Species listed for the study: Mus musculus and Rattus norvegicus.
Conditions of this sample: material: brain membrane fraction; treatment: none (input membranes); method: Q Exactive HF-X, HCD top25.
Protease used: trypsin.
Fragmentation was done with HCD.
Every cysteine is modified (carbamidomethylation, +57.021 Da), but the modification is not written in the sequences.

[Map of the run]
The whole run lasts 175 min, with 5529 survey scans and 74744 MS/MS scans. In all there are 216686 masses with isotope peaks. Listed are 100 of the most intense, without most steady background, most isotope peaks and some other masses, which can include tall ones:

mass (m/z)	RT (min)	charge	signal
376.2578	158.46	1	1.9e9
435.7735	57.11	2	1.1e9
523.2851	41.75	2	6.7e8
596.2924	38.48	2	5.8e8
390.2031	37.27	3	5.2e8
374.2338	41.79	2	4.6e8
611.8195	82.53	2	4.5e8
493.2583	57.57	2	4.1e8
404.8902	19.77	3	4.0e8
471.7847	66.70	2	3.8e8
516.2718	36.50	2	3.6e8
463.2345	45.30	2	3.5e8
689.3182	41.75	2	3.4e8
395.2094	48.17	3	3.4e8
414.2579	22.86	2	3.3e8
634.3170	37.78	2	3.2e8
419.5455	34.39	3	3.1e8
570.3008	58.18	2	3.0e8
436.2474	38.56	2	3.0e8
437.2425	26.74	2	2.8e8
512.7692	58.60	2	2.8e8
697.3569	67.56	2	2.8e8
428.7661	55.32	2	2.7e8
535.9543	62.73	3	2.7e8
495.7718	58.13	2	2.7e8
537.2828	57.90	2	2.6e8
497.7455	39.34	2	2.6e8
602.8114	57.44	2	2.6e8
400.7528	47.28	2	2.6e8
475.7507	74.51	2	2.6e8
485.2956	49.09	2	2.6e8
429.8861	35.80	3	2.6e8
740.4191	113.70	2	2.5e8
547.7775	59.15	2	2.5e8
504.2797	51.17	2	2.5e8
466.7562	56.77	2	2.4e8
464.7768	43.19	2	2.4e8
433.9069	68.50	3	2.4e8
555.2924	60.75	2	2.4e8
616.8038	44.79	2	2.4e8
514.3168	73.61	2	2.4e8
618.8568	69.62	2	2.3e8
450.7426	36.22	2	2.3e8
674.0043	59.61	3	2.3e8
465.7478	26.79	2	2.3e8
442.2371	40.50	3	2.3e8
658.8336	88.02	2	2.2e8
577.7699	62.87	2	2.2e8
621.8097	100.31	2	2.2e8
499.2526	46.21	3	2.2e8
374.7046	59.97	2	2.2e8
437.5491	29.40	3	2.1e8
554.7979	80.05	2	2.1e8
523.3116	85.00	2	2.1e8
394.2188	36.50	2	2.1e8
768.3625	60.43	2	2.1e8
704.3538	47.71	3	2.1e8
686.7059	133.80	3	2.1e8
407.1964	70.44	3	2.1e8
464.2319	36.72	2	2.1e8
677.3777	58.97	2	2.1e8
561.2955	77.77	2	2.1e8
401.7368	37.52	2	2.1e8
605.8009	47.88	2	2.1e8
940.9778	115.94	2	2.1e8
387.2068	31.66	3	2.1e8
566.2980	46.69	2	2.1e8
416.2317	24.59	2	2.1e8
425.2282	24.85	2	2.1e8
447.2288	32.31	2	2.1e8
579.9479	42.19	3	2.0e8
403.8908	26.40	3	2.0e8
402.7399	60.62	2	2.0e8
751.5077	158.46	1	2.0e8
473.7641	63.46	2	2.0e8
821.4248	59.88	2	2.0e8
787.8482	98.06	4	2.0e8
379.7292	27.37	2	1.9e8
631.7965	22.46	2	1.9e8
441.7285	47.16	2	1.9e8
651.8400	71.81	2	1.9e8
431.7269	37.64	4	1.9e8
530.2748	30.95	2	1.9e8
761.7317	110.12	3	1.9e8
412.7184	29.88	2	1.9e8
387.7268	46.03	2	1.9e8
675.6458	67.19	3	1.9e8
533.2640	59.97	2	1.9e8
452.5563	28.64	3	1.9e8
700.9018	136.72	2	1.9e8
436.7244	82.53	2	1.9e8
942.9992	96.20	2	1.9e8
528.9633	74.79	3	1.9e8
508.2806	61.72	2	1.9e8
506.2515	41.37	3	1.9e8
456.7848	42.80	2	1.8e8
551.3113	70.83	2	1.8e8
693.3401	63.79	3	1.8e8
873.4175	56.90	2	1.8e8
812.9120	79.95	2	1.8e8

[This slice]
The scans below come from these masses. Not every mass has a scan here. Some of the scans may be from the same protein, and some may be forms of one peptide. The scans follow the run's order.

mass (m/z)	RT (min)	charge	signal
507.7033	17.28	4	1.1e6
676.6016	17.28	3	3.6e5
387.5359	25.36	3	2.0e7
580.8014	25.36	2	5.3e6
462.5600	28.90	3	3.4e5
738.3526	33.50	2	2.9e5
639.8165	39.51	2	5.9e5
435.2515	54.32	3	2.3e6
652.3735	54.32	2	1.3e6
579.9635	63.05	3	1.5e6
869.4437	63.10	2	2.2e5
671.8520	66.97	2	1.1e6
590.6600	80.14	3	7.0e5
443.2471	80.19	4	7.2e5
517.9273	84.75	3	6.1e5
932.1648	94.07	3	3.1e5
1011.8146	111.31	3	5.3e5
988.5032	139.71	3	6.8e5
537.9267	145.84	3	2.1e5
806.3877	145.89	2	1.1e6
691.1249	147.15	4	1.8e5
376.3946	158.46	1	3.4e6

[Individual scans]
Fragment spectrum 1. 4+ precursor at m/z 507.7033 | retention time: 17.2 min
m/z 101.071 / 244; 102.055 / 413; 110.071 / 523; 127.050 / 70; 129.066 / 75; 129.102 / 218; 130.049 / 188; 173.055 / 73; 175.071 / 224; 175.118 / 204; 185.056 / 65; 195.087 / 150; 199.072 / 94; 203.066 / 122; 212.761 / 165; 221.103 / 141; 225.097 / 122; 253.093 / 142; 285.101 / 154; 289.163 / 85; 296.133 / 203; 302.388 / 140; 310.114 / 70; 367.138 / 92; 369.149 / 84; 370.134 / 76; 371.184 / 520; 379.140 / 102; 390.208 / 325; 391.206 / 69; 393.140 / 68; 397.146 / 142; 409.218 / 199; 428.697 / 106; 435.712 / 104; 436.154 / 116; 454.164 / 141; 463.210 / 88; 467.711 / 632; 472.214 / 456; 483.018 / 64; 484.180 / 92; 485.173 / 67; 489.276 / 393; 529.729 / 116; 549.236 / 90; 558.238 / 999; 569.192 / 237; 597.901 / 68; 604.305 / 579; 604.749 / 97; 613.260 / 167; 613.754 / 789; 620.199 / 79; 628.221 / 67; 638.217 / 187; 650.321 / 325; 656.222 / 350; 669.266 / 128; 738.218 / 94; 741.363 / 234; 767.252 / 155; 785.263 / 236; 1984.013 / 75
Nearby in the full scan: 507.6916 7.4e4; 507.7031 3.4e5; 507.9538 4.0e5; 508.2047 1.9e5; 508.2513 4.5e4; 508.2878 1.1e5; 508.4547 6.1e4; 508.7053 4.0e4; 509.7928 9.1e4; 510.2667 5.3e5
Putative peptide: DSGHGDSEQGDSDHDVTNR
Probability correct: 99%
Could also be: none found
Source protein: MKIAA1400 protein (Pcdh10, Q80TE2)
Peak assignments:
175.118  y(1)
289.163  y(2)
390.208  y(3)
489.276  y(4)
604.305  y(5)
741.363  y(6)
371.184  y(6)^2
428.697  y(7)^2
472.214  y(8)^2
529.729  y(9)^2
558.238  y(10)^2
203.066  b(2)
397.146  b(4)
454.164  b(5)
569.192  b(6)
285.101  b(6)^2
656.222  b(7)
785.263  b(8)
393.140  b(8)^2
463.210  y(8)-18^2
549.236  y(10)-18^2
613.260  y(11)-18^2
613.754  y(11)-17^2
185.056  b(2)-18
379.140  b(4)-18
436.154  b(5)-18
638.217  b(7)-18
767.252  b(8)-18
175.071  a(2)
369.149  a(4)
173.055  int. GD
195.087  int. GH
225.097  int. DH-28
253.093  int. DH
310.114  int. HGD
367.138  int. GHGD
101.071  imm Q
102.055  imm E
110.071  imm H
391.206  y(3) isotope

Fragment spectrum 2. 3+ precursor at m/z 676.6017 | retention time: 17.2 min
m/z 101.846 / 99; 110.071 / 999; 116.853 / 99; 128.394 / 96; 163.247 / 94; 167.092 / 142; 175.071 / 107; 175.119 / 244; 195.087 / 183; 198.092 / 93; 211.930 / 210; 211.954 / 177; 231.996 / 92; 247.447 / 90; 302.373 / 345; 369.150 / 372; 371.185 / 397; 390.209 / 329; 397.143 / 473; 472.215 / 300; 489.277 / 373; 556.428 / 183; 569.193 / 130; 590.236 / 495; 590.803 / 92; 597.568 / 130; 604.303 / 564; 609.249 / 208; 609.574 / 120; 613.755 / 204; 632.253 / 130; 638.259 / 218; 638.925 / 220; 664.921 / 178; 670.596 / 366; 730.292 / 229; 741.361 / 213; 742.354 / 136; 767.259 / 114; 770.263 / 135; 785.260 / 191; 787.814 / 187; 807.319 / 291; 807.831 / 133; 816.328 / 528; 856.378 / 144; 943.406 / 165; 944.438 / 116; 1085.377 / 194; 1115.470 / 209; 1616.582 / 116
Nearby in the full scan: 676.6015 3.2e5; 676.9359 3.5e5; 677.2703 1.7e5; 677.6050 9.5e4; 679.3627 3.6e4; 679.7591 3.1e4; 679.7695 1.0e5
The same neutral mass as scan 1, at another charge and at about the same time. Shared peaks include that scan's b(8), y(1), y(3), y(4), y(5), y(6), y(6)^2 and y(8)^2.
Putative peptide: DSGHGDSEQGDSDHDVTNR
Probability correct: 99%
Could also be: none found
Source protein: MKIAA1400 protein (Pcdh10, Q80TE2)
Peak assignments:
175.119  y(1)
390.209  y(3)
489.277  y(4)
604.303  y(5)
741.361  y(6)
371.185  y(6)^2
856.378  y(7)
472.215  y(8)^2
1115.470  y(10)
787.814  y(14)^2
816.328  y(15)^2
590.236  y(16)^3
609.249  y(17)^3
638.259  y(18)^3
397.143  b(4)
569.193  b(6)
785.260  b(8)
1085.377  b(11)
770.263  b(15)^2
613.755  y(11)-17^2
807.319  y(15)-18^2
767.259  b(8)-18
175.071  a(2)
369.150  a(4)
670.596  prec-18^3
167.092  int. GH-28
195.087  int. GH
110.071  imm H
609.574  y(17)^3 isotope
742.354  y(6) isotope
807.831  y(15)-18^2 isotope

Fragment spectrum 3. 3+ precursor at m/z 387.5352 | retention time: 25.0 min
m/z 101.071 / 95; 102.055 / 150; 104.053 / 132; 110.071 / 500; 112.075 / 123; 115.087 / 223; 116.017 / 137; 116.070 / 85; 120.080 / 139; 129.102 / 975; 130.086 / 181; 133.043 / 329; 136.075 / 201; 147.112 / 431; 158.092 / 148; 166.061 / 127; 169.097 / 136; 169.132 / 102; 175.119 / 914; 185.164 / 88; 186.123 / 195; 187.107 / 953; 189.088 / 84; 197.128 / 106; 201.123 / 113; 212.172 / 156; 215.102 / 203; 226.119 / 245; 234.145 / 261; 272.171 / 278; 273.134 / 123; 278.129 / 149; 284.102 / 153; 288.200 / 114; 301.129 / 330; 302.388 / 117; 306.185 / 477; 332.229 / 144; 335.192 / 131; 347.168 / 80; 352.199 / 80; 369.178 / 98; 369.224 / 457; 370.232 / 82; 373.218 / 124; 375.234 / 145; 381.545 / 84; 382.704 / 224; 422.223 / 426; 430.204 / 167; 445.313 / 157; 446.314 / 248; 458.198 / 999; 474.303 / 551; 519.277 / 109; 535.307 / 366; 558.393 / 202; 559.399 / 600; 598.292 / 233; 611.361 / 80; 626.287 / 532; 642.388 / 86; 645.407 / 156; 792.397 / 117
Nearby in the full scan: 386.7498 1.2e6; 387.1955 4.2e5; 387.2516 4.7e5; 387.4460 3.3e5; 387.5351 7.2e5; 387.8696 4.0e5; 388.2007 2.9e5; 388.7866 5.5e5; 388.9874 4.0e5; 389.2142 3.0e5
Putative peptide: DRGEPALSTSK
Probability correct: 99%
Could also be: none found
Source protein: MKIAA1400 protein (Pcdh10, Q80TE2)
Peak assignments:
147.112  y(1)
234.145  y(2)
335.192  y(3)
422.223  y(4)
535.307  y(5)
352.199  y(7)^2
458.198  b(4)
278.129  b(5)^2
626.287  b(6)
129.102  y(1)-18
130.086  y(1)-17
430.204  a(4)
598.292  a(6)
102.055  imm E

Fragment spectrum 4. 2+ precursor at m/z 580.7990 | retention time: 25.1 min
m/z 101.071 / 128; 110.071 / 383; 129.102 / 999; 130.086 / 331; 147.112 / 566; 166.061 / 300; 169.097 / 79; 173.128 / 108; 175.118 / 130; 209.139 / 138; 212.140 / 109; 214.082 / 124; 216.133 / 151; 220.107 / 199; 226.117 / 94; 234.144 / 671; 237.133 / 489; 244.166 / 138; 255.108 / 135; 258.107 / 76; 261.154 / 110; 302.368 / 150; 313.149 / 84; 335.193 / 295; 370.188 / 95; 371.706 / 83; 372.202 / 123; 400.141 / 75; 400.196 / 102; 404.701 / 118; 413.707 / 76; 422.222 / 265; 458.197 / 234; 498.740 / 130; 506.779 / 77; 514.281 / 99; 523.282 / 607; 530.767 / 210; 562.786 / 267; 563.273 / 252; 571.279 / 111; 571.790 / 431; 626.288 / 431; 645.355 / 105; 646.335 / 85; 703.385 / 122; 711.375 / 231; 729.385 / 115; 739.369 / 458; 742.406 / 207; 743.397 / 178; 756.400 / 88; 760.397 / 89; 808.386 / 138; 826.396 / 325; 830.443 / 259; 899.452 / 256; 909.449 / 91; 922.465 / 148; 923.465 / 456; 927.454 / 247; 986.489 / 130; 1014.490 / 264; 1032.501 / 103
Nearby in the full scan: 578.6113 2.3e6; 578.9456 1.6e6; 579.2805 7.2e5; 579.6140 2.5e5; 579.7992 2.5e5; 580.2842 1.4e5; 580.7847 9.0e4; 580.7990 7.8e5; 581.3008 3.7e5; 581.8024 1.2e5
Same neutral mass as scan 3, at another charge and at about the same time. Shared peaks include that scan's b(4), b(6), y(1), y(2), y(3) and y(4).
Putative peptide: DRGEPALSTSK
Probability correct: 99%
Could also be: none found
Source protein: MKIAA1400 protein (Pcdh10, Q80TE2)
Peak assignments:
147.112  y(1)
234.144  y(2)
335.193  y(3)
422.222  y(4)
703.385  y(7)
523.282  y(10)^2
458.197  b(4)
626.288  b(6)
739.369  b(7)
370.188  b(7)^2
826.396  b(8)
413.707  b(8)^2
927.454  b(9)
1014.490  b(10)
129.102  y(1)-18
130.086  y(1)-17
216.133  y(2)-18
514.281  y(10)-18^2
255.108  b(2)-17
808.386  b(8)-18
404.701  b(8)-18^2
909.449  b(9)-18
498.740  b(10)-18^2
711.375  a(7)
899.452  a(9)
986.489  a(10)
571.790  prec-18^2
169.097  int. PA

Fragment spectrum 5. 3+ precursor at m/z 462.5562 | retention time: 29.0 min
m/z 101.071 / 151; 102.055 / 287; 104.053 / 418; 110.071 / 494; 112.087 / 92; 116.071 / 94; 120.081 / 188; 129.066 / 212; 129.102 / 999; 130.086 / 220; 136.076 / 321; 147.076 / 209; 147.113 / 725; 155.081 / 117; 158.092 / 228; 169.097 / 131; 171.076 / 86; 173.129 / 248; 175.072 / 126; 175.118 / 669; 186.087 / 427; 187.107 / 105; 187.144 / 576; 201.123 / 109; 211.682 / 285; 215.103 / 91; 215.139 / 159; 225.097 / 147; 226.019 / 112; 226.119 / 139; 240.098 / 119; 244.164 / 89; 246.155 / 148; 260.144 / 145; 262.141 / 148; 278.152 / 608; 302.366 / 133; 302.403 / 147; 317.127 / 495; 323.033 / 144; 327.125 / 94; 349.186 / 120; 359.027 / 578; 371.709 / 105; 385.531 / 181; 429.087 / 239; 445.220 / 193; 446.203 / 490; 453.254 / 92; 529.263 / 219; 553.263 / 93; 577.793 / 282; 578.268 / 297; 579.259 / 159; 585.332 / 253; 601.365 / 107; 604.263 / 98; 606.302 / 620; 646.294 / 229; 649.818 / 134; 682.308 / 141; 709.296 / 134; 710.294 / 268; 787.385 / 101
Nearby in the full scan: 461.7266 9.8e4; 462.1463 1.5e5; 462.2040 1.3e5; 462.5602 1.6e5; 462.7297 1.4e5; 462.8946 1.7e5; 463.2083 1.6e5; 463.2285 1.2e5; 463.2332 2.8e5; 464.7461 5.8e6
Putative peptide: unknown

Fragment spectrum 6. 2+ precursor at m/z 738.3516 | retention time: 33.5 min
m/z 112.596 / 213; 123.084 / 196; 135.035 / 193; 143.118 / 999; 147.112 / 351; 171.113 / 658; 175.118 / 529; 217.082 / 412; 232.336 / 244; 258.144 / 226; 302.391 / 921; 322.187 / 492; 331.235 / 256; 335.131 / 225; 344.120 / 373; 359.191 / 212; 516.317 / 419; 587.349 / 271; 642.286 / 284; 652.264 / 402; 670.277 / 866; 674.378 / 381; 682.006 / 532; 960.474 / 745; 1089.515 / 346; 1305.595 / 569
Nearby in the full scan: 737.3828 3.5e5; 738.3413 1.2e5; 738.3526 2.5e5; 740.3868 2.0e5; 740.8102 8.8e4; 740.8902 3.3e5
Putative peptide: AVSEEGNDSAGGAALK
Probability correct: 99%
Could also be: none found
Source protein: Phosphodiesterase (Pde4d, E9PVU7)
Peak assignments:
147.112  y(1)
331.235  y(3)
516.317  y(6)
587.349  y(7)
674.378  y(8)
960.474  y(11)
1089.515  y(12)
1305.595  y(14)
171.113  b(2)
258.144  b(3)
670.277  b(7)-17
143.118  a(2)
217.082  int. SE

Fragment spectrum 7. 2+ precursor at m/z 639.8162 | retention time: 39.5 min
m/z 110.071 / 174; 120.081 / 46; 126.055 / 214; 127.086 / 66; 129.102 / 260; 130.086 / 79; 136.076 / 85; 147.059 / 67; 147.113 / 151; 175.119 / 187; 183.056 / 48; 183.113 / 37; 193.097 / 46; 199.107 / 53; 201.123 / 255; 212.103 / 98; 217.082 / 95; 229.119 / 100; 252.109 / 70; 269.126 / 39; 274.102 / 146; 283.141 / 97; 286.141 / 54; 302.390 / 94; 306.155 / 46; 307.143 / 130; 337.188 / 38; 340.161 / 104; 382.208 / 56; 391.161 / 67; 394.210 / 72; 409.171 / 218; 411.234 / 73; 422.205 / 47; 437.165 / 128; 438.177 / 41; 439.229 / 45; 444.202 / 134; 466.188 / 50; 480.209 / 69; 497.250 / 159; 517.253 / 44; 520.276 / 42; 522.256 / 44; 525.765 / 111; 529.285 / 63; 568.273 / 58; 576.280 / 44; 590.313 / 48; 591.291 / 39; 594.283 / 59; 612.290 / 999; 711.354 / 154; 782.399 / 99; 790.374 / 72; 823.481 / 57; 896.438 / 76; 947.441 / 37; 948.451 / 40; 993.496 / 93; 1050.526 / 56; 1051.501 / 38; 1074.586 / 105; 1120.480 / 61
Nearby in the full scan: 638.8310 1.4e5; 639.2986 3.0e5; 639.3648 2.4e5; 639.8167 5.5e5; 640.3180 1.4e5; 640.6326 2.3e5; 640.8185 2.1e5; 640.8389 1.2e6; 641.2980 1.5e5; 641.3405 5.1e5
Putative peptide: DLGPNAVPAHCK
Probability correct: 99%
Could also be: none found
Source protein: MKIAA1400 protein (Pcdh10, Q80TE2)
Peak assignments:
147.113  y(1)
307.143  y(2)
444.202  y(3)
612.290  y(5)
711.354  y(6)
782.399  y(7)
896.438  y(8)
993.496  y(9)
1050.526  y(10)
525.765  y(10)^2
229.119  b(2)
286.141  b(3)
568.273  b(6)
129.102  y(1)-18
130.086  y(1)-17
517.253  y(10)-17^2
480.209  b(5)-17
201.123  a(2)
212.103  int. PN
269.126  int. GPN
283.141  int. PNA
306.155  int. PAH
340.161  int. GPNA
382.208  int. LGPN
466.188  int. PAHC
110.071  imm H

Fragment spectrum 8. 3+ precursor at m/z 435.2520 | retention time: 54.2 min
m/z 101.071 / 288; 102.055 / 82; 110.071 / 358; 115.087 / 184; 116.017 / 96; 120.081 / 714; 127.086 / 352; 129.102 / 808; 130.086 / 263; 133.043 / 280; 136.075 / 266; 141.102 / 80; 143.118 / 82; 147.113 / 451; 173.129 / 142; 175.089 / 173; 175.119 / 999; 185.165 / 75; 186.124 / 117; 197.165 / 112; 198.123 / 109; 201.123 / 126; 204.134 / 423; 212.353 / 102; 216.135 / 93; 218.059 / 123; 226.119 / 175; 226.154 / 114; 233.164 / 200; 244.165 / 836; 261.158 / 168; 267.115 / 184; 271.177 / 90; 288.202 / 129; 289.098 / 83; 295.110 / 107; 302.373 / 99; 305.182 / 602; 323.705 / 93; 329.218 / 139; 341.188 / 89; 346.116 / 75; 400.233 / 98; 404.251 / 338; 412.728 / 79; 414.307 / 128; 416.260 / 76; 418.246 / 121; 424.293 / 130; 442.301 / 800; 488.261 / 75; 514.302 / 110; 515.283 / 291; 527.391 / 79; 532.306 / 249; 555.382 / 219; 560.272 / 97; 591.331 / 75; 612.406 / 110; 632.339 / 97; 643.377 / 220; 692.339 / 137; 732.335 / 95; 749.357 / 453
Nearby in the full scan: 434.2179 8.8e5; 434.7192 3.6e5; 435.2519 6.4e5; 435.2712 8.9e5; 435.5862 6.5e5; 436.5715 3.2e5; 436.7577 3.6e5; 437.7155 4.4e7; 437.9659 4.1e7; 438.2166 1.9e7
Putative peptide: KSLLIGCQVTGK
Probability correct: 99%
Could also be: none found
Source protein: ATP-sensitive inward rectifier potassium channel 10 (Kcnj10, Q9JM63)
Peak assignments:
147.113  y(1)
204.134  y(2)
305.182  y(3)
404.251  y(4)
532.306  y(5)
692.339  y(6)
749.357  y(7)
488.261  y(9)^2
216.135  b(2)
329.218  b(3)
442.301  b(4)
555.382  b(5)
612.406  b(6)
129.102  y(1)-18
130.086  y(1)-17
186.124  y(2)-18
514.302  y(5)-18
515.283  y(5)-17
732.335  y(7)-17
198.123  b(2)-18
424.293  b(4)-18
414.307  a(4)
527.391  a(5)
346.116  int. GCQ
101.071  imm Q
133.043  imm C(cam)

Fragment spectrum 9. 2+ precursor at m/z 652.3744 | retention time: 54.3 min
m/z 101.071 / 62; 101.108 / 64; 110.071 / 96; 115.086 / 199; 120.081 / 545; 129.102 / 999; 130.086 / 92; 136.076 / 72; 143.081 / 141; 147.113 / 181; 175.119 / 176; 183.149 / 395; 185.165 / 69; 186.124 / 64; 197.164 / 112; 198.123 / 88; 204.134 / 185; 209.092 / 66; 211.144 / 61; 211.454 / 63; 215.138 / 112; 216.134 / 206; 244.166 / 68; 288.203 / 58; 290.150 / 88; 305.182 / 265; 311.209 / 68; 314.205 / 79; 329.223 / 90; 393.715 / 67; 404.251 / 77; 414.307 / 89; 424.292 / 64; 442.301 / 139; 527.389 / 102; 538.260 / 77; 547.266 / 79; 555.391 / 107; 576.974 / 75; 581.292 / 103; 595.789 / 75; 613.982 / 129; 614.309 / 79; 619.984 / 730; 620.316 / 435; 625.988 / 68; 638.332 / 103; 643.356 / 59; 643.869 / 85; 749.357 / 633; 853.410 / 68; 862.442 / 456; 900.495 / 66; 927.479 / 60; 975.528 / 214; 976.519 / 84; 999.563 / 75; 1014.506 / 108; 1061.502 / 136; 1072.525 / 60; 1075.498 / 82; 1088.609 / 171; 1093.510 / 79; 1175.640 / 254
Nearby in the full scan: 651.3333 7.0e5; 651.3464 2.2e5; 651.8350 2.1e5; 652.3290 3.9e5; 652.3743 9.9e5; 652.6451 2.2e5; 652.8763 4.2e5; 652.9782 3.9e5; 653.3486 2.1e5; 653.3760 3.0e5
The same neutral mass as scan 8, in a different charge state and at about the same time. Shared peaks include that scan's b(2), b(4), b(5), y(1), y(2), y(3), y(4) and y(7).
Putative peptide: KSLLIGCQVTGK
Probability correct: 99%
Could also be: none found
Source protein: ATP-sensitive inward rectifier potassium channel 10 (Kcnj10, Q9JM63)
Peak assignments:
147.113  y(1)
204.134  y(2)
305.182  y(3)
404.251  y(4)
749.357  y(7)
862.442  y(8)
975.528  y(9)
1088.609  y(10)
1175.640  y(11)
216.134  b(2)
442.301  b(4)
555.391  b(5)
900.495  b(8)
999.563  b(9)
129.102  y(1)-18
130.086  y(1)-17
186.124  y(2)-18
198.123  b(2)-18
311.209  b(3)-18
424.292  b(4)-18
101.108  a(1)
414.307  a(4)
527.389  a(5)
314.205  int. SLL
101.071  imm Q
976.519  y(9) isotope

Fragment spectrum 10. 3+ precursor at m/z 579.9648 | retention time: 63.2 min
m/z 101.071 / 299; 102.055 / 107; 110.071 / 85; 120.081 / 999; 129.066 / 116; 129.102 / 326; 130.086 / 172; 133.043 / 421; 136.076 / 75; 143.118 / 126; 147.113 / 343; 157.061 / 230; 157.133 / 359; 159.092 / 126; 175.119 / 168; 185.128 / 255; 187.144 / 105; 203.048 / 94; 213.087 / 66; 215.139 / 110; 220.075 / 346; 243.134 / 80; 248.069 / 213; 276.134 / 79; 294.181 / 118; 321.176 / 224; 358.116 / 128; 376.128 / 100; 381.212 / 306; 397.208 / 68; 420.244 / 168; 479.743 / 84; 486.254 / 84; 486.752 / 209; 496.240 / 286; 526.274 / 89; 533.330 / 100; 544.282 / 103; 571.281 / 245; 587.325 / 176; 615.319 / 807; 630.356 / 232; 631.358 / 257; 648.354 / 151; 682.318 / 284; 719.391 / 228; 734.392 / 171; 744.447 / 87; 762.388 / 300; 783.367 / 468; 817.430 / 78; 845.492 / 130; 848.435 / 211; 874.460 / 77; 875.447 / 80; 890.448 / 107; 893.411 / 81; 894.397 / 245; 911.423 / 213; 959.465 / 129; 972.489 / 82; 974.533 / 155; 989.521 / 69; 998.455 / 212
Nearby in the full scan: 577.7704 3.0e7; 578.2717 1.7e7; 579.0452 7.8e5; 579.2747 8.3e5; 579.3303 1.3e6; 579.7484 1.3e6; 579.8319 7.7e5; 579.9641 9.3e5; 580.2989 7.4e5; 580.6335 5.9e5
Putative peptide: RVNSSAFQEADIVSSK
Probability correct: 99%
Could also be: none found
Source protein: MKIAA1400 protein (Pcdh10, Q80TE2)
Peak assignments:
147.113  y(1)
321.176  y(3)
420.244  y(4)
533.330  y(5)
648.354  y(6)
719.391  y(7)
848.435  y(8)
544.282  b(5)
615.319  b(6)
762.388  b(7)
890.448  b(8)
129.102  y(1)-18
130.086  y(1)-17
959.465  y(9)-17
479.743  y(9)-18^2
120.081  b(2)-17^2
526.274  b(5)-18
587.325  a(6)
734.392  a(7)
101.071  imm Q
102.055  imm E
Another precursor seems to contribute: CSQTWDSFK, charge 2, m/z 579.75; its peaks: b(2) 248.069, y(2) 294.181, b(3) 376.128, y(3) 381.212, y(4) 496.240, y(5) 682.318, y(6) 783.367, y(7) 911.423, y(8) 998.455

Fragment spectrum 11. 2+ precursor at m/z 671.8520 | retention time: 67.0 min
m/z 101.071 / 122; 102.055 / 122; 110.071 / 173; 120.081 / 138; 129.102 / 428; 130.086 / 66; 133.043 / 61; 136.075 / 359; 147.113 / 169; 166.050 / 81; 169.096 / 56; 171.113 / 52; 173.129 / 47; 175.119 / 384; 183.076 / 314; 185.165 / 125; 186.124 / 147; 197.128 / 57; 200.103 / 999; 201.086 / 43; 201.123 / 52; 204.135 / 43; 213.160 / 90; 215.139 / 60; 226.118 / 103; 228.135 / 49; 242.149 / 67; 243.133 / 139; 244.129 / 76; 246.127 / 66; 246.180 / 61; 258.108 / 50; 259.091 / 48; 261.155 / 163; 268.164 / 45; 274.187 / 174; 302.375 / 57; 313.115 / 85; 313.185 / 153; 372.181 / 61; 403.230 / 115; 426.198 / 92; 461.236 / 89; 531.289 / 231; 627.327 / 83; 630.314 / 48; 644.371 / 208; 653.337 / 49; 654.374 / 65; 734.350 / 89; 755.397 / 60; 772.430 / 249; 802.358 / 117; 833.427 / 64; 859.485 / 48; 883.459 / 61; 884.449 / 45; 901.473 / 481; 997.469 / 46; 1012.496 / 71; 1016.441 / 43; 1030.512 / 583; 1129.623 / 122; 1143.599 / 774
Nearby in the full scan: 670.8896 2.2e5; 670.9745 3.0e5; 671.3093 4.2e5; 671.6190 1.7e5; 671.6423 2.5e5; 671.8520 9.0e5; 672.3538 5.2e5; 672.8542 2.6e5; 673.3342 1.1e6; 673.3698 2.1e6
Putative peptide: AQLEEQLQEVR
Probability correct: 99%
Could also be: none found
Source protein: Epidermal growth factor receptor substrate 15 (Eps15, P42567)
Peak assignments:
175.119  y(1)
274.187  y(2)
403.230  y(3)
531.289  y(4)
644.371  y(5)
772.430  y(6)
901.473  y(7)
1030.512  y(8)
1143.599  y(9)
200.103  b(2)
313.185  b(3)
755.397  y(6)-17
883.459  y(7)-18
884.449  y(7)-17
1012.496  y(8)-18
183.076  b(2)-17
215.139  int. LE-28
242.149  int. QL
243.133  int. LE
258.108  int. EQ
259.091  int. EE
372.181  int. LEE
101.071  imm Q
102.055  imm E

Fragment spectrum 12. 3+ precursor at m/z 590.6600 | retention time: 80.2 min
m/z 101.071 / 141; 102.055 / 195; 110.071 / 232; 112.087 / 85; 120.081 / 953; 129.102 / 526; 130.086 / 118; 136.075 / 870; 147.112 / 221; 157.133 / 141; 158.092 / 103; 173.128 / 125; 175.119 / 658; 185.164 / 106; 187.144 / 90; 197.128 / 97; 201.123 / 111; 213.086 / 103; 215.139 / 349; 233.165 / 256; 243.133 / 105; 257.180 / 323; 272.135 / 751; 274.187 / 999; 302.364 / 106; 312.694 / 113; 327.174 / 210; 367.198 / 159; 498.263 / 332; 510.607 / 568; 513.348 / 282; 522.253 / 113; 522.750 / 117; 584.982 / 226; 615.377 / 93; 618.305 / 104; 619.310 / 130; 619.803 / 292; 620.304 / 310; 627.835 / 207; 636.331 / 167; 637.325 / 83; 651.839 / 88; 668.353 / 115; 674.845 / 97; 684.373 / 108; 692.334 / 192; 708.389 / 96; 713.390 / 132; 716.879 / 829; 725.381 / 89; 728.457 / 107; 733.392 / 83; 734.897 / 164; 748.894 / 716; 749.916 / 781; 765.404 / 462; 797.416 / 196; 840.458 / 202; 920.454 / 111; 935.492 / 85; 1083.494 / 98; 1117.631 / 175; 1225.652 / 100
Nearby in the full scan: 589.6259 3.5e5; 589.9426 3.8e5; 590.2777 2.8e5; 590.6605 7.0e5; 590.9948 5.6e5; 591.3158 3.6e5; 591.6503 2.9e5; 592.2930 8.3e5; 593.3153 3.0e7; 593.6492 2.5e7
Putative peptide: RDPQRPYELVIEVR
Probability correct: 99%
Could also be: none found
Source protein: MKIAA1400 protein (Pcdh10, Q80TE2)
Peak assignments:
175.119  y(1)
274.187  y(2)
615.377  y(5)
728.457  y(6)
1117.631  y(9)
749.916  y(12)^2
272.135  b(2)
327.174  b(5)^2
627.835  b(10)^2
684.373  b(11)^2
748.894  b(12)^2
158.092  y(1)-17
840.458  y(7)-17
636.331  b(5)-17
733.392  b(6)-17
367.198  b(6)-17^2
619.310  b(10)-17^2
584.982  prec-17^3
213.086  int. DP
215.139  int. EL-28
243.133  int. EL
101.071  imm Q
102.055  imm E
112.087  imm R-17
136.075  imm Y
637.325  b(5)-17 isotope

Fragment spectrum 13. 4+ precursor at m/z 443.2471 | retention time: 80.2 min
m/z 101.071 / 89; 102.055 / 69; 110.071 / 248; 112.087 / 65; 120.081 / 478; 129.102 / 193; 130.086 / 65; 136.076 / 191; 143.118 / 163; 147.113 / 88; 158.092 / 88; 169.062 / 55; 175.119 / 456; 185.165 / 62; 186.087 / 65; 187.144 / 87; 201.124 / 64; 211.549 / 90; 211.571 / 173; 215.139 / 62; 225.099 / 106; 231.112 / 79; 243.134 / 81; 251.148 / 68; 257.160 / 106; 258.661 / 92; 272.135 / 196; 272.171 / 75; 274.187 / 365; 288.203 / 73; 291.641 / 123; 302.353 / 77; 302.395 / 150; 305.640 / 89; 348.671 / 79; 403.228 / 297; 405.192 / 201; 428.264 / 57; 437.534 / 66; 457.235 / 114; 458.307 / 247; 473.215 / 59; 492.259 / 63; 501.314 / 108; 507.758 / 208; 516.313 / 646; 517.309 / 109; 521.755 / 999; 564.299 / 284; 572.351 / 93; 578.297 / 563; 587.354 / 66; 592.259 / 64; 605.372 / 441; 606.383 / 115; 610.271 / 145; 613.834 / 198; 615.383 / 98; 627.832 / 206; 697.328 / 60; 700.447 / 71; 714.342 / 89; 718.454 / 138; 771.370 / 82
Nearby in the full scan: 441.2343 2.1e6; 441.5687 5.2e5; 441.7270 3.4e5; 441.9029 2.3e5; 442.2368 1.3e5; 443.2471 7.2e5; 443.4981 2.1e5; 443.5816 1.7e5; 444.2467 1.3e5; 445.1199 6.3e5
Same neutral mass as scan 12, at another charge and at about the same time. Shared peaks include that scan's b(2), b(10)^2, y(1), y(2) and y(5).
Putative peptide: RDPQRPYELVIEVR
Probability correct: 99%
Could also be: none found
Source protein: MKIAA1400 protein (Pcdh10, Q80TE2)
Peak assignments:
175.119  y(1)
274.187  y(2)
403.228  y(3)
516.313  y(4)
258.661  y(4)^2
615.383  y(5)
272.135  b(2)
457.235  b(7)^2
521.755  b(8)^2
578.297  b(9)^2
627.832  b(10)^2
158.092  y(1)-17
257.160  y(2)-17
215.139  int. EL-28
243.134  int. EL
771.370  int. PQRPYE
101.071  imm Q
102.055  imm E
112.087  imm R-17
136.076  imm Y
517.309  y(4) isotope

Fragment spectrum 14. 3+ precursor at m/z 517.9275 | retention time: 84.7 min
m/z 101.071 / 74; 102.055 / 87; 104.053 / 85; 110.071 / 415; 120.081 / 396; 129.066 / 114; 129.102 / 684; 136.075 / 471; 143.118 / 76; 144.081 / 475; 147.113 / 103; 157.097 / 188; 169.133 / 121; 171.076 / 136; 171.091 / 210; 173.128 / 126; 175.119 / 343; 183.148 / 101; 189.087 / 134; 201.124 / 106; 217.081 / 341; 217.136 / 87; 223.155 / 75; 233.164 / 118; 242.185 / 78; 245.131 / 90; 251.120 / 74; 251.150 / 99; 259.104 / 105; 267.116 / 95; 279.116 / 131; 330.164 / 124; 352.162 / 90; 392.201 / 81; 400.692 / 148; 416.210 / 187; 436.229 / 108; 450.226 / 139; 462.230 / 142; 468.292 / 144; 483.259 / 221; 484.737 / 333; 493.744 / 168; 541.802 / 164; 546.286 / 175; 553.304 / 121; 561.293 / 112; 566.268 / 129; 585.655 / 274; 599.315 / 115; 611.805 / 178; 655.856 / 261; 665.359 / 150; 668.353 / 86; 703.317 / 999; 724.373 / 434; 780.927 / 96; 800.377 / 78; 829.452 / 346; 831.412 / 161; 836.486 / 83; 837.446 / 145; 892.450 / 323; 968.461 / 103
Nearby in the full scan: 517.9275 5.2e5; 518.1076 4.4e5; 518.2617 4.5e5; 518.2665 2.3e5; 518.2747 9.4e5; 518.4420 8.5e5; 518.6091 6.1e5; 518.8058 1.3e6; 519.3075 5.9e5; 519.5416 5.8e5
Putative peptide: TDLMFLKPCSPSR
Probability correct: 99%
Could also be: none found
Source protein: MKIAA1400 protein (Pcdh10, Q80TE2)
Peak assignments:
175.119  y(1)
703.317  y(6)
352.162  y(6)^2
831.412  y(7)
416.210  y(7)^2
546.286  y(9)^2
611.805  y(10)^2
668.353  y(11)^2
217.081  b(2)
330.164  b(3)
189.087  a(2)
392.201  int. LMF
104.053  imm M
120.081  imm F

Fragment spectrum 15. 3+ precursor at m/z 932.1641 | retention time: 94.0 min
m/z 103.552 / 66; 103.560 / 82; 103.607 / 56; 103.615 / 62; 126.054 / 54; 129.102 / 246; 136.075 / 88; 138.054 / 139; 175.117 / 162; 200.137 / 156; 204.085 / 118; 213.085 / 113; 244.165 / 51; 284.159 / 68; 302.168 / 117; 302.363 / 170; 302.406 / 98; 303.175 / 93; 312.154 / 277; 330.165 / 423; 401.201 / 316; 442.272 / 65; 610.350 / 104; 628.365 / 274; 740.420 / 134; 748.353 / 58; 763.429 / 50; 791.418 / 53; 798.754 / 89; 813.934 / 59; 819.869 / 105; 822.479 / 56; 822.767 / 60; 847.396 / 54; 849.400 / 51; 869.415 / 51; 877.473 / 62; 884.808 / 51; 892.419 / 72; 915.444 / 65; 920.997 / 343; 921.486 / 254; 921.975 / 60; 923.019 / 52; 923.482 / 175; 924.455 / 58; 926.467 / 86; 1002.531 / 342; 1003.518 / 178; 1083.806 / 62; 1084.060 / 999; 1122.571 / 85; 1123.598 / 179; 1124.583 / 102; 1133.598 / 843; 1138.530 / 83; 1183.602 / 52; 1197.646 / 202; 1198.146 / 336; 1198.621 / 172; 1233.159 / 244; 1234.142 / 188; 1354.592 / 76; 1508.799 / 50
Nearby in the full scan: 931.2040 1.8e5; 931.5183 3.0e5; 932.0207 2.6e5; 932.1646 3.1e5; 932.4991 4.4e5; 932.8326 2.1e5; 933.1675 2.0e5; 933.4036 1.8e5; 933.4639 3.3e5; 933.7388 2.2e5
Putative peptide: (ac)-TSVAKVYYSQTTQTESRPLVAPGIR
Probability correct: 90%
Could also be: none found
Source protein: ATP-sensitive inward rectifier potassium channel 10 (Kcnj10, Q9JM63)
Peak assignments:
175.117  y(1)
442.272  y(4)
877.473  y(16)^2
920.997  y(17)^2
1002.531  y(18)^2
1084.060  y(19)^2
1133.598  y(20)^2
1197.646  y(21)^2
1233.159  y(22)^2
330.165  b(3)
401.201  b(4)
628.365  b(6)
791.418  b(7)
1124.583  y(20)-18^2
213.085  b(2)-18
312.154  b(3)-18
610.350  b(6)-18
302.168  a(3)
763.429  a(7)
926.467  prec-17^3
200.137  int. AK
136.075  imm Y
921.486  y(17)^2 isotope
921.975  y(17)^2 2nd isotope
1198.146  y(21)^2 isotope

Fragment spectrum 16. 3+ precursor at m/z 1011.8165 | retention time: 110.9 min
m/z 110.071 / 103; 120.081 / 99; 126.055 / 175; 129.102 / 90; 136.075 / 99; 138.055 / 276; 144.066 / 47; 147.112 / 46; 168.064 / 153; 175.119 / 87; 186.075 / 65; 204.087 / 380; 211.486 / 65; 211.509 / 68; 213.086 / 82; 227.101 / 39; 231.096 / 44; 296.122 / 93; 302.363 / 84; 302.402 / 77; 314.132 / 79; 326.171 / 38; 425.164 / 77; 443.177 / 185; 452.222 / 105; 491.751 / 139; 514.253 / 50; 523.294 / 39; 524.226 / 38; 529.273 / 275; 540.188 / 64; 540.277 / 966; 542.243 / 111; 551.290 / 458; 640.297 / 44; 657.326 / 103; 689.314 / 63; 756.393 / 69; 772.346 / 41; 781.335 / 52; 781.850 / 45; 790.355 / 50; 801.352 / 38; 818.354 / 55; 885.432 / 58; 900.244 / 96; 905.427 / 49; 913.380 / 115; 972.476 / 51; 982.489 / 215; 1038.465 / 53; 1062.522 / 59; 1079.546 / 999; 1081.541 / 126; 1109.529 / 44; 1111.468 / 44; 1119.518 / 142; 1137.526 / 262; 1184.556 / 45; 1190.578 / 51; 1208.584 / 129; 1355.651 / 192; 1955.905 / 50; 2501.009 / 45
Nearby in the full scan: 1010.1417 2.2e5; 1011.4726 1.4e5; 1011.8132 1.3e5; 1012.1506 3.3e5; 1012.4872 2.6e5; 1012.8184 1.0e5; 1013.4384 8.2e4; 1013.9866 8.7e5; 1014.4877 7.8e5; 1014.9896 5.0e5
Putative peptide: SNLHVPGMDSVPDTEVFEPPEVQPGAER
Probability correct: 99%
Could also be: none found
Source protein: MKIAA1400 protein (Pcdh10, Q80TE2)
Peak assignments:
175.119  y(1)
529.273  y(5)
657.326  y(6)
756.393  y(7)
885.432  y(8)
982.489  y(9)
491.751  y(9)^2
1079.546  y(10)
540.277  y(10)^2
1208.584  y(11)
1355.651  y(12)
452.222  b(4)
551.290  b(5)
1038.465  b(10)
1137.526  b(11)
790.355  b(15)^2
144.066  y(2)-17^2
640.297  y(6)-17
1062.522  y(10)-17
1190.578  y(11)-18
1184.556  y(22)-18^2
1119.518  b(11)-18
781.335  b(15)-18^2
781.850  b(15)-17^2
523.294  a(5)
1109.529  a(11)
213.086  int. PD
227.101  int. EP
231.096  int. TE
296.122  int. PDT-18
314.132  int. PDT
326.171  int. PEV
443.177  int. PDTE
542.243  int. PDTEV
689.314  int. PDTEVF
110.071  imm H
120.081  imm F

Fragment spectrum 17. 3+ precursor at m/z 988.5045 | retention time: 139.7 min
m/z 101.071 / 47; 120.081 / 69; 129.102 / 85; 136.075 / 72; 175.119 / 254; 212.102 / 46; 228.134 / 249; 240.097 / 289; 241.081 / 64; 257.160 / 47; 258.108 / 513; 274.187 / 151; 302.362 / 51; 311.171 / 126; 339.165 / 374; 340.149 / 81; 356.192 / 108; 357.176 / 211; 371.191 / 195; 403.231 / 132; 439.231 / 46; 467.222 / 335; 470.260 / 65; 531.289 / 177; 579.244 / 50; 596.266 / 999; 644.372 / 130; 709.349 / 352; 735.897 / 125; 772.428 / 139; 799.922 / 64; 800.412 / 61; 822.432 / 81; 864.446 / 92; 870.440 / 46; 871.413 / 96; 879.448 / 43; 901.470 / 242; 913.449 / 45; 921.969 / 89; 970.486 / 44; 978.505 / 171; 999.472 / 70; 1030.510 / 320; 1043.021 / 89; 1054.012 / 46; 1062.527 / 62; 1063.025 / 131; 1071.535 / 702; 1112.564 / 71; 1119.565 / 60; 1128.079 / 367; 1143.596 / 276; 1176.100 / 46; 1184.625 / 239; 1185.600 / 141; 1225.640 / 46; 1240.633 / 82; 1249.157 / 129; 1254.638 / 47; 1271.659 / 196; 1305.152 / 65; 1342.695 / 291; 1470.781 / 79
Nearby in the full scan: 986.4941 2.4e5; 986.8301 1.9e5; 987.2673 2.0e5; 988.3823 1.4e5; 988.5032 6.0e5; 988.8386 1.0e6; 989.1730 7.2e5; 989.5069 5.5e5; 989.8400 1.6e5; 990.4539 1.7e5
Compared with scan 11, the neutral mass is about 1620.80 Da heavier. The peaks in common include scan 11's y(2), y(3), y(4), y(5), y(6), y(7), y(8) and y(9).
Putative peptide: (pyro)-QQVQELLGELDEQKAQLEEQLQEVR
Probability correct: 99%
Could also be: none found
Source protein: Epidermal growth factor receptor substrate 15 (Eps15, P42567)
Peak assignments:
175.119  y(1)
274.187  y(2)
403.231  y(3)
531.289  y(4)
644.372  y(5)
772.428  y(6)
901.470  y(7)
1030.510  y(8)
1143.596  y(9)
1271.659  y(10)
1342.695  y(11)
1470.781  y(12)
735.897  y(12)^2
799.922  y(13)^2
864.446  y(14)^2
921.969  y(15)^2
978.505  y(16)^2
1043.021  y(17)^2
1071.535  y(18)^2
1128.079  y(19)^2
1184.625  y(20)^2
1249.157  y(21)^2
240.097  b(2)
339.165  b(3)
467.222  b(4)
596.266  b(5)
709.349  b(6)
822.432  b(7)
879.448  b(8)
257.160  y(2)-17
1254.638  y(10)-17
913.449  y(15)-17^2
1062.527  y(18)-18^2
1063.025  y(18)-17^2
1119.565  y(19)-17^2
1176.100  y(20)-17^2
1240.633  y(21)-17^2
579.244  b(5)-17
212.102  a(2)
311.171  a(3)
439.231  a(4)
228.134  int. QV
258.108  int. QE
356.192  int. QVQ
357.176  int. VQE
371.191  int. QEL
470.260  int. VQEL
101.071  imm Q
800.412  y(13)^2 isotope

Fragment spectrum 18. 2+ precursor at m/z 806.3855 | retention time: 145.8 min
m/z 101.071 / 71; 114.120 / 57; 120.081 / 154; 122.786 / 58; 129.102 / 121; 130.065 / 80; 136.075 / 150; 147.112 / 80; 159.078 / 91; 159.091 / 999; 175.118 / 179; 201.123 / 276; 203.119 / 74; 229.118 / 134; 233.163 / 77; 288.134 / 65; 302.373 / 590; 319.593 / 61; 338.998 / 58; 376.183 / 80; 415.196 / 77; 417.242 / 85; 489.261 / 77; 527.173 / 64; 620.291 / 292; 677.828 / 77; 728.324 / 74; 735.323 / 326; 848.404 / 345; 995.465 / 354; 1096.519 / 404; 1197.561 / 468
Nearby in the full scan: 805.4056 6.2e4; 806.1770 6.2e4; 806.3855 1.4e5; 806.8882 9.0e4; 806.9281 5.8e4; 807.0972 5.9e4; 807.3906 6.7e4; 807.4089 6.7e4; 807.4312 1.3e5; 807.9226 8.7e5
Putative peptide: DLWTTFIDMQWR
Probability correct: 99%
Could also be: none found
Source protein: ATP-sensitive inward rectifier potassium channel 10 (Kcnj10, Q9JM63)
Peak assignments:
175.118  y(1)
489.261  y(3)
620.291  y(4)
735.323  y(5)
848.404  y(6)
995.465  y(7)
1096.519  y(8)
1197.561  y(9)
229.118  b(2)
415.196  b(3)
201.123  a(2)
288.134  int. WT
376.183  int. FID
101.071  imm Q
120.081  imm F
159.091  imm W

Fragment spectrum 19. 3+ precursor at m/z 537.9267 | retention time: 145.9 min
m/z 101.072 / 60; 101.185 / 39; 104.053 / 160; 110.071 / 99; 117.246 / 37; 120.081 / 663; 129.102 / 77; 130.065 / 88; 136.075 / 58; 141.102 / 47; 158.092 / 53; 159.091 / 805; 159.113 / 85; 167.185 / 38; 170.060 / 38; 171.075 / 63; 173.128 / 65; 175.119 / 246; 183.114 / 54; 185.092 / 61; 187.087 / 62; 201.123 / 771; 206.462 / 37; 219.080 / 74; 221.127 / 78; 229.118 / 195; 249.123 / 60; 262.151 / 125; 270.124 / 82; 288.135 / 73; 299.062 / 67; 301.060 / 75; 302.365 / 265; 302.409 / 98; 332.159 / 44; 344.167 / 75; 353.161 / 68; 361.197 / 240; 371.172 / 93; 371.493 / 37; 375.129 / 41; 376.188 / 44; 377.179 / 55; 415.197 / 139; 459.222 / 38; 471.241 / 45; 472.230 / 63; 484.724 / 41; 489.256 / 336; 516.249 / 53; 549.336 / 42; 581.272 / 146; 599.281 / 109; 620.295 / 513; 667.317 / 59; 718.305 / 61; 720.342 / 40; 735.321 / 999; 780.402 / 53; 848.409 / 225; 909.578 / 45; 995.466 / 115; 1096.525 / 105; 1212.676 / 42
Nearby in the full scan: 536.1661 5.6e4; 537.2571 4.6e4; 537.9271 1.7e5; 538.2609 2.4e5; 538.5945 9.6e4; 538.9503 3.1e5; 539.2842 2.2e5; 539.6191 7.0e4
Same neutral mass as scan 18, at another charge and at about the same time. Recurring here: scan 18's b(3), y(1), y(3), y(4), y(5), y(6), y(7) and y(8).
Putative peptide: DLWTTFIDMQWR
Probability correct: 99%
Could also be: none found
Source protein: ATP-sensitive inward rectifier potassium channel 10 (Kcnj10, Q9JM63)
Peak assignments:
175.119  y(1)
361.197  y(2)
489.256  y(3)
620.295  y(4)
735.321  y(5)
848.409  y(6)
995.466  y(7)
1096.525  y(8)
599.281  y(9)^2
229.118  b(2)
415.197  b(3)
516.249  b(4)
158.092  y(1)-17
344.167  y(2)-17
471.241  y(3)-18
472.230  y(3)-17
718.305  y(5)-17
201.123  a(2)
221.127  int. TF-28
249.123  int. TF
270.124  int. WT-18
288.135  int. WT
375.129  int. DMQ
376.188  int. FID
101.072  imm Q
104.053  imm M
120.081  imm F
159.091  imm W

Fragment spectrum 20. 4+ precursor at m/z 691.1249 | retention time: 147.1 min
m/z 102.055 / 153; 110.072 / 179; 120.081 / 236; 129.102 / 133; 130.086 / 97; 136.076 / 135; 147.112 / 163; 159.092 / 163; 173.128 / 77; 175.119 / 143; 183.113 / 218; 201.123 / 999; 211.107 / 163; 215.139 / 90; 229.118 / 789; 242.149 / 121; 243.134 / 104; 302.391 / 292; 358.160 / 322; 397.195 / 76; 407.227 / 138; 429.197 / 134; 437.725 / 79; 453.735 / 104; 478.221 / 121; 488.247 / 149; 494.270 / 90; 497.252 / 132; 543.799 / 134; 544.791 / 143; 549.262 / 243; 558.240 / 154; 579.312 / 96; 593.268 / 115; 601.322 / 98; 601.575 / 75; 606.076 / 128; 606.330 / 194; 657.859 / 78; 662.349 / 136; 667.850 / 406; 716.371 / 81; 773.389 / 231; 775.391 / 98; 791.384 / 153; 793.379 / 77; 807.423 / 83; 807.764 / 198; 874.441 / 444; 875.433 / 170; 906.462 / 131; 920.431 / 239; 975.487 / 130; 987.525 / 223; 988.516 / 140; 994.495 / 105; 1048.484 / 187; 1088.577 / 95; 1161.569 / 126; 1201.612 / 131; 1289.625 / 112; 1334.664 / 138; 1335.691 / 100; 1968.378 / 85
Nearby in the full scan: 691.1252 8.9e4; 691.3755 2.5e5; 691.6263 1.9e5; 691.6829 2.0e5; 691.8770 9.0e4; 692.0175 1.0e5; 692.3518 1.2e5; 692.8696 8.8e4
Putative peptide: EVLPGDSVHSLLSILDVITGHTAPYK
Probability correct: 99%
Could also be: none found
Source protein: Patatin-like phospholipase domain-containing protein 7 (Pnpla7, A2AJ88)
Peak assignments:
147.112  y(1)
407.227  y(3)
579.312  y(5)
716.371  y(6)
773.389  y(7)
874.441  y(8)
437.725  y(8)^2
987.525  y(9)
494.270  y(9)^2
543.799  y(10)^2
1201.612  y(11)
601.322  y(11)^2
657.859  y(12)^2
807.423  y(23)^3
229.118  b(2)
667.850  b(13)^2
129.102  y(1)-18
130.086  y(1)-17
211.107  b(2)-18
102.055  a(1)
201.123  a(2)
215.139  int. IT
593.268  int. PGDSVH
110.072  imm H
136.076  imm Y
807.764  y(23)^3 isotope
875.433  y(8) isotope
988.516  y(9) isotope

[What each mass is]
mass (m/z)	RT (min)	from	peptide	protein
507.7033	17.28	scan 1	DSGHGDSEQGDSDHDVTNR	Pcdh10
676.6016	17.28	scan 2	DSGHGDSEQGDSDHDVTNR	Pcdh10
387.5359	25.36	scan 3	DRGEPALSTSK	Pcdh10
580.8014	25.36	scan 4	DRGEPALSTSK	Pcdh10
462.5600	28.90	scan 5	unassigned	-
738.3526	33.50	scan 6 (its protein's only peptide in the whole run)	AVSEEGNDSAGGAALK	Pde4d (rests on one peptide)
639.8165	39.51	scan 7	DLGPNAVPAHCK	Pcdh10
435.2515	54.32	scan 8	KSLLIGCQVTGK	Kcnj10
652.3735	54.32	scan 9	KSLLIGCQVTGK	Kcnj10
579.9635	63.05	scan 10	RVNSSAFQEADIVSSK	Pcdh10
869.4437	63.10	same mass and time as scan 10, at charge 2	RVNSSAFQEADIVSSK	Pcdh10
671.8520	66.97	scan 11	AQLEEQLQEVR	Eps15
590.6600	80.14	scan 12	RDPQRPYELVIEVR	Pcdh10
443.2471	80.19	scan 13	RDPQRPYELVIEVR	Pcdh10
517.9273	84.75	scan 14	TDLMFLKPCSPSR	Pcdh10
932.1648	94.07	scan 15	(ac)-TSVAKVYYSQTTQTESRPLVAPGIR	Kcnj10
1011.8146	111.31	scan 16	SNLHVPGMDSVPDTEVFEPPEVQPGAER	Pcdh10
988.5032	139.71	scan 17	(pyro)-QQVQELLGELDEQKAQLEEQLQEVR	Eps15
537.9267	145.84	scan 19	DLWTTFIDMQWR	Kcnj10
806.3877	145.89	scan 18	DLWTTFIDMQWR	Kcnj10
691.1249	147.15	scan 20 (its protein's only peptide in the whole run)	EVLPGDSVHSLLSILDVITGHTAPYK	Pnpla7 (rests on one peptide)
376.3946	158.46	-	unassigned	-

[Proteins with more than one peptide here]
- Scans 1, 2, 3, 4, 7, 10, 12, 13, 14 and 16: 7 peptides of MKIAA1400 protein (Pcdh10, Q80TE2). These scans cover residues 390-401, 495-505, 706-719, 890-902, 952-986 and 1029-1056 of its 1098 residues.
- Scans 8, 9, 15, 18 and 19: 3 peptides of ATP-sensitive inward rectifier potassium channel 10 (Kcnj10, Q9JM63). These scans cover residues 2-26, 54-65 and 205-216 of its 379 residues.
- Scans 11 and 17: 2 peptides of Epidermal growth factor receptor substrate 15 (Eps15, P42567). These scans cover residues 392-416 of its 897 residues.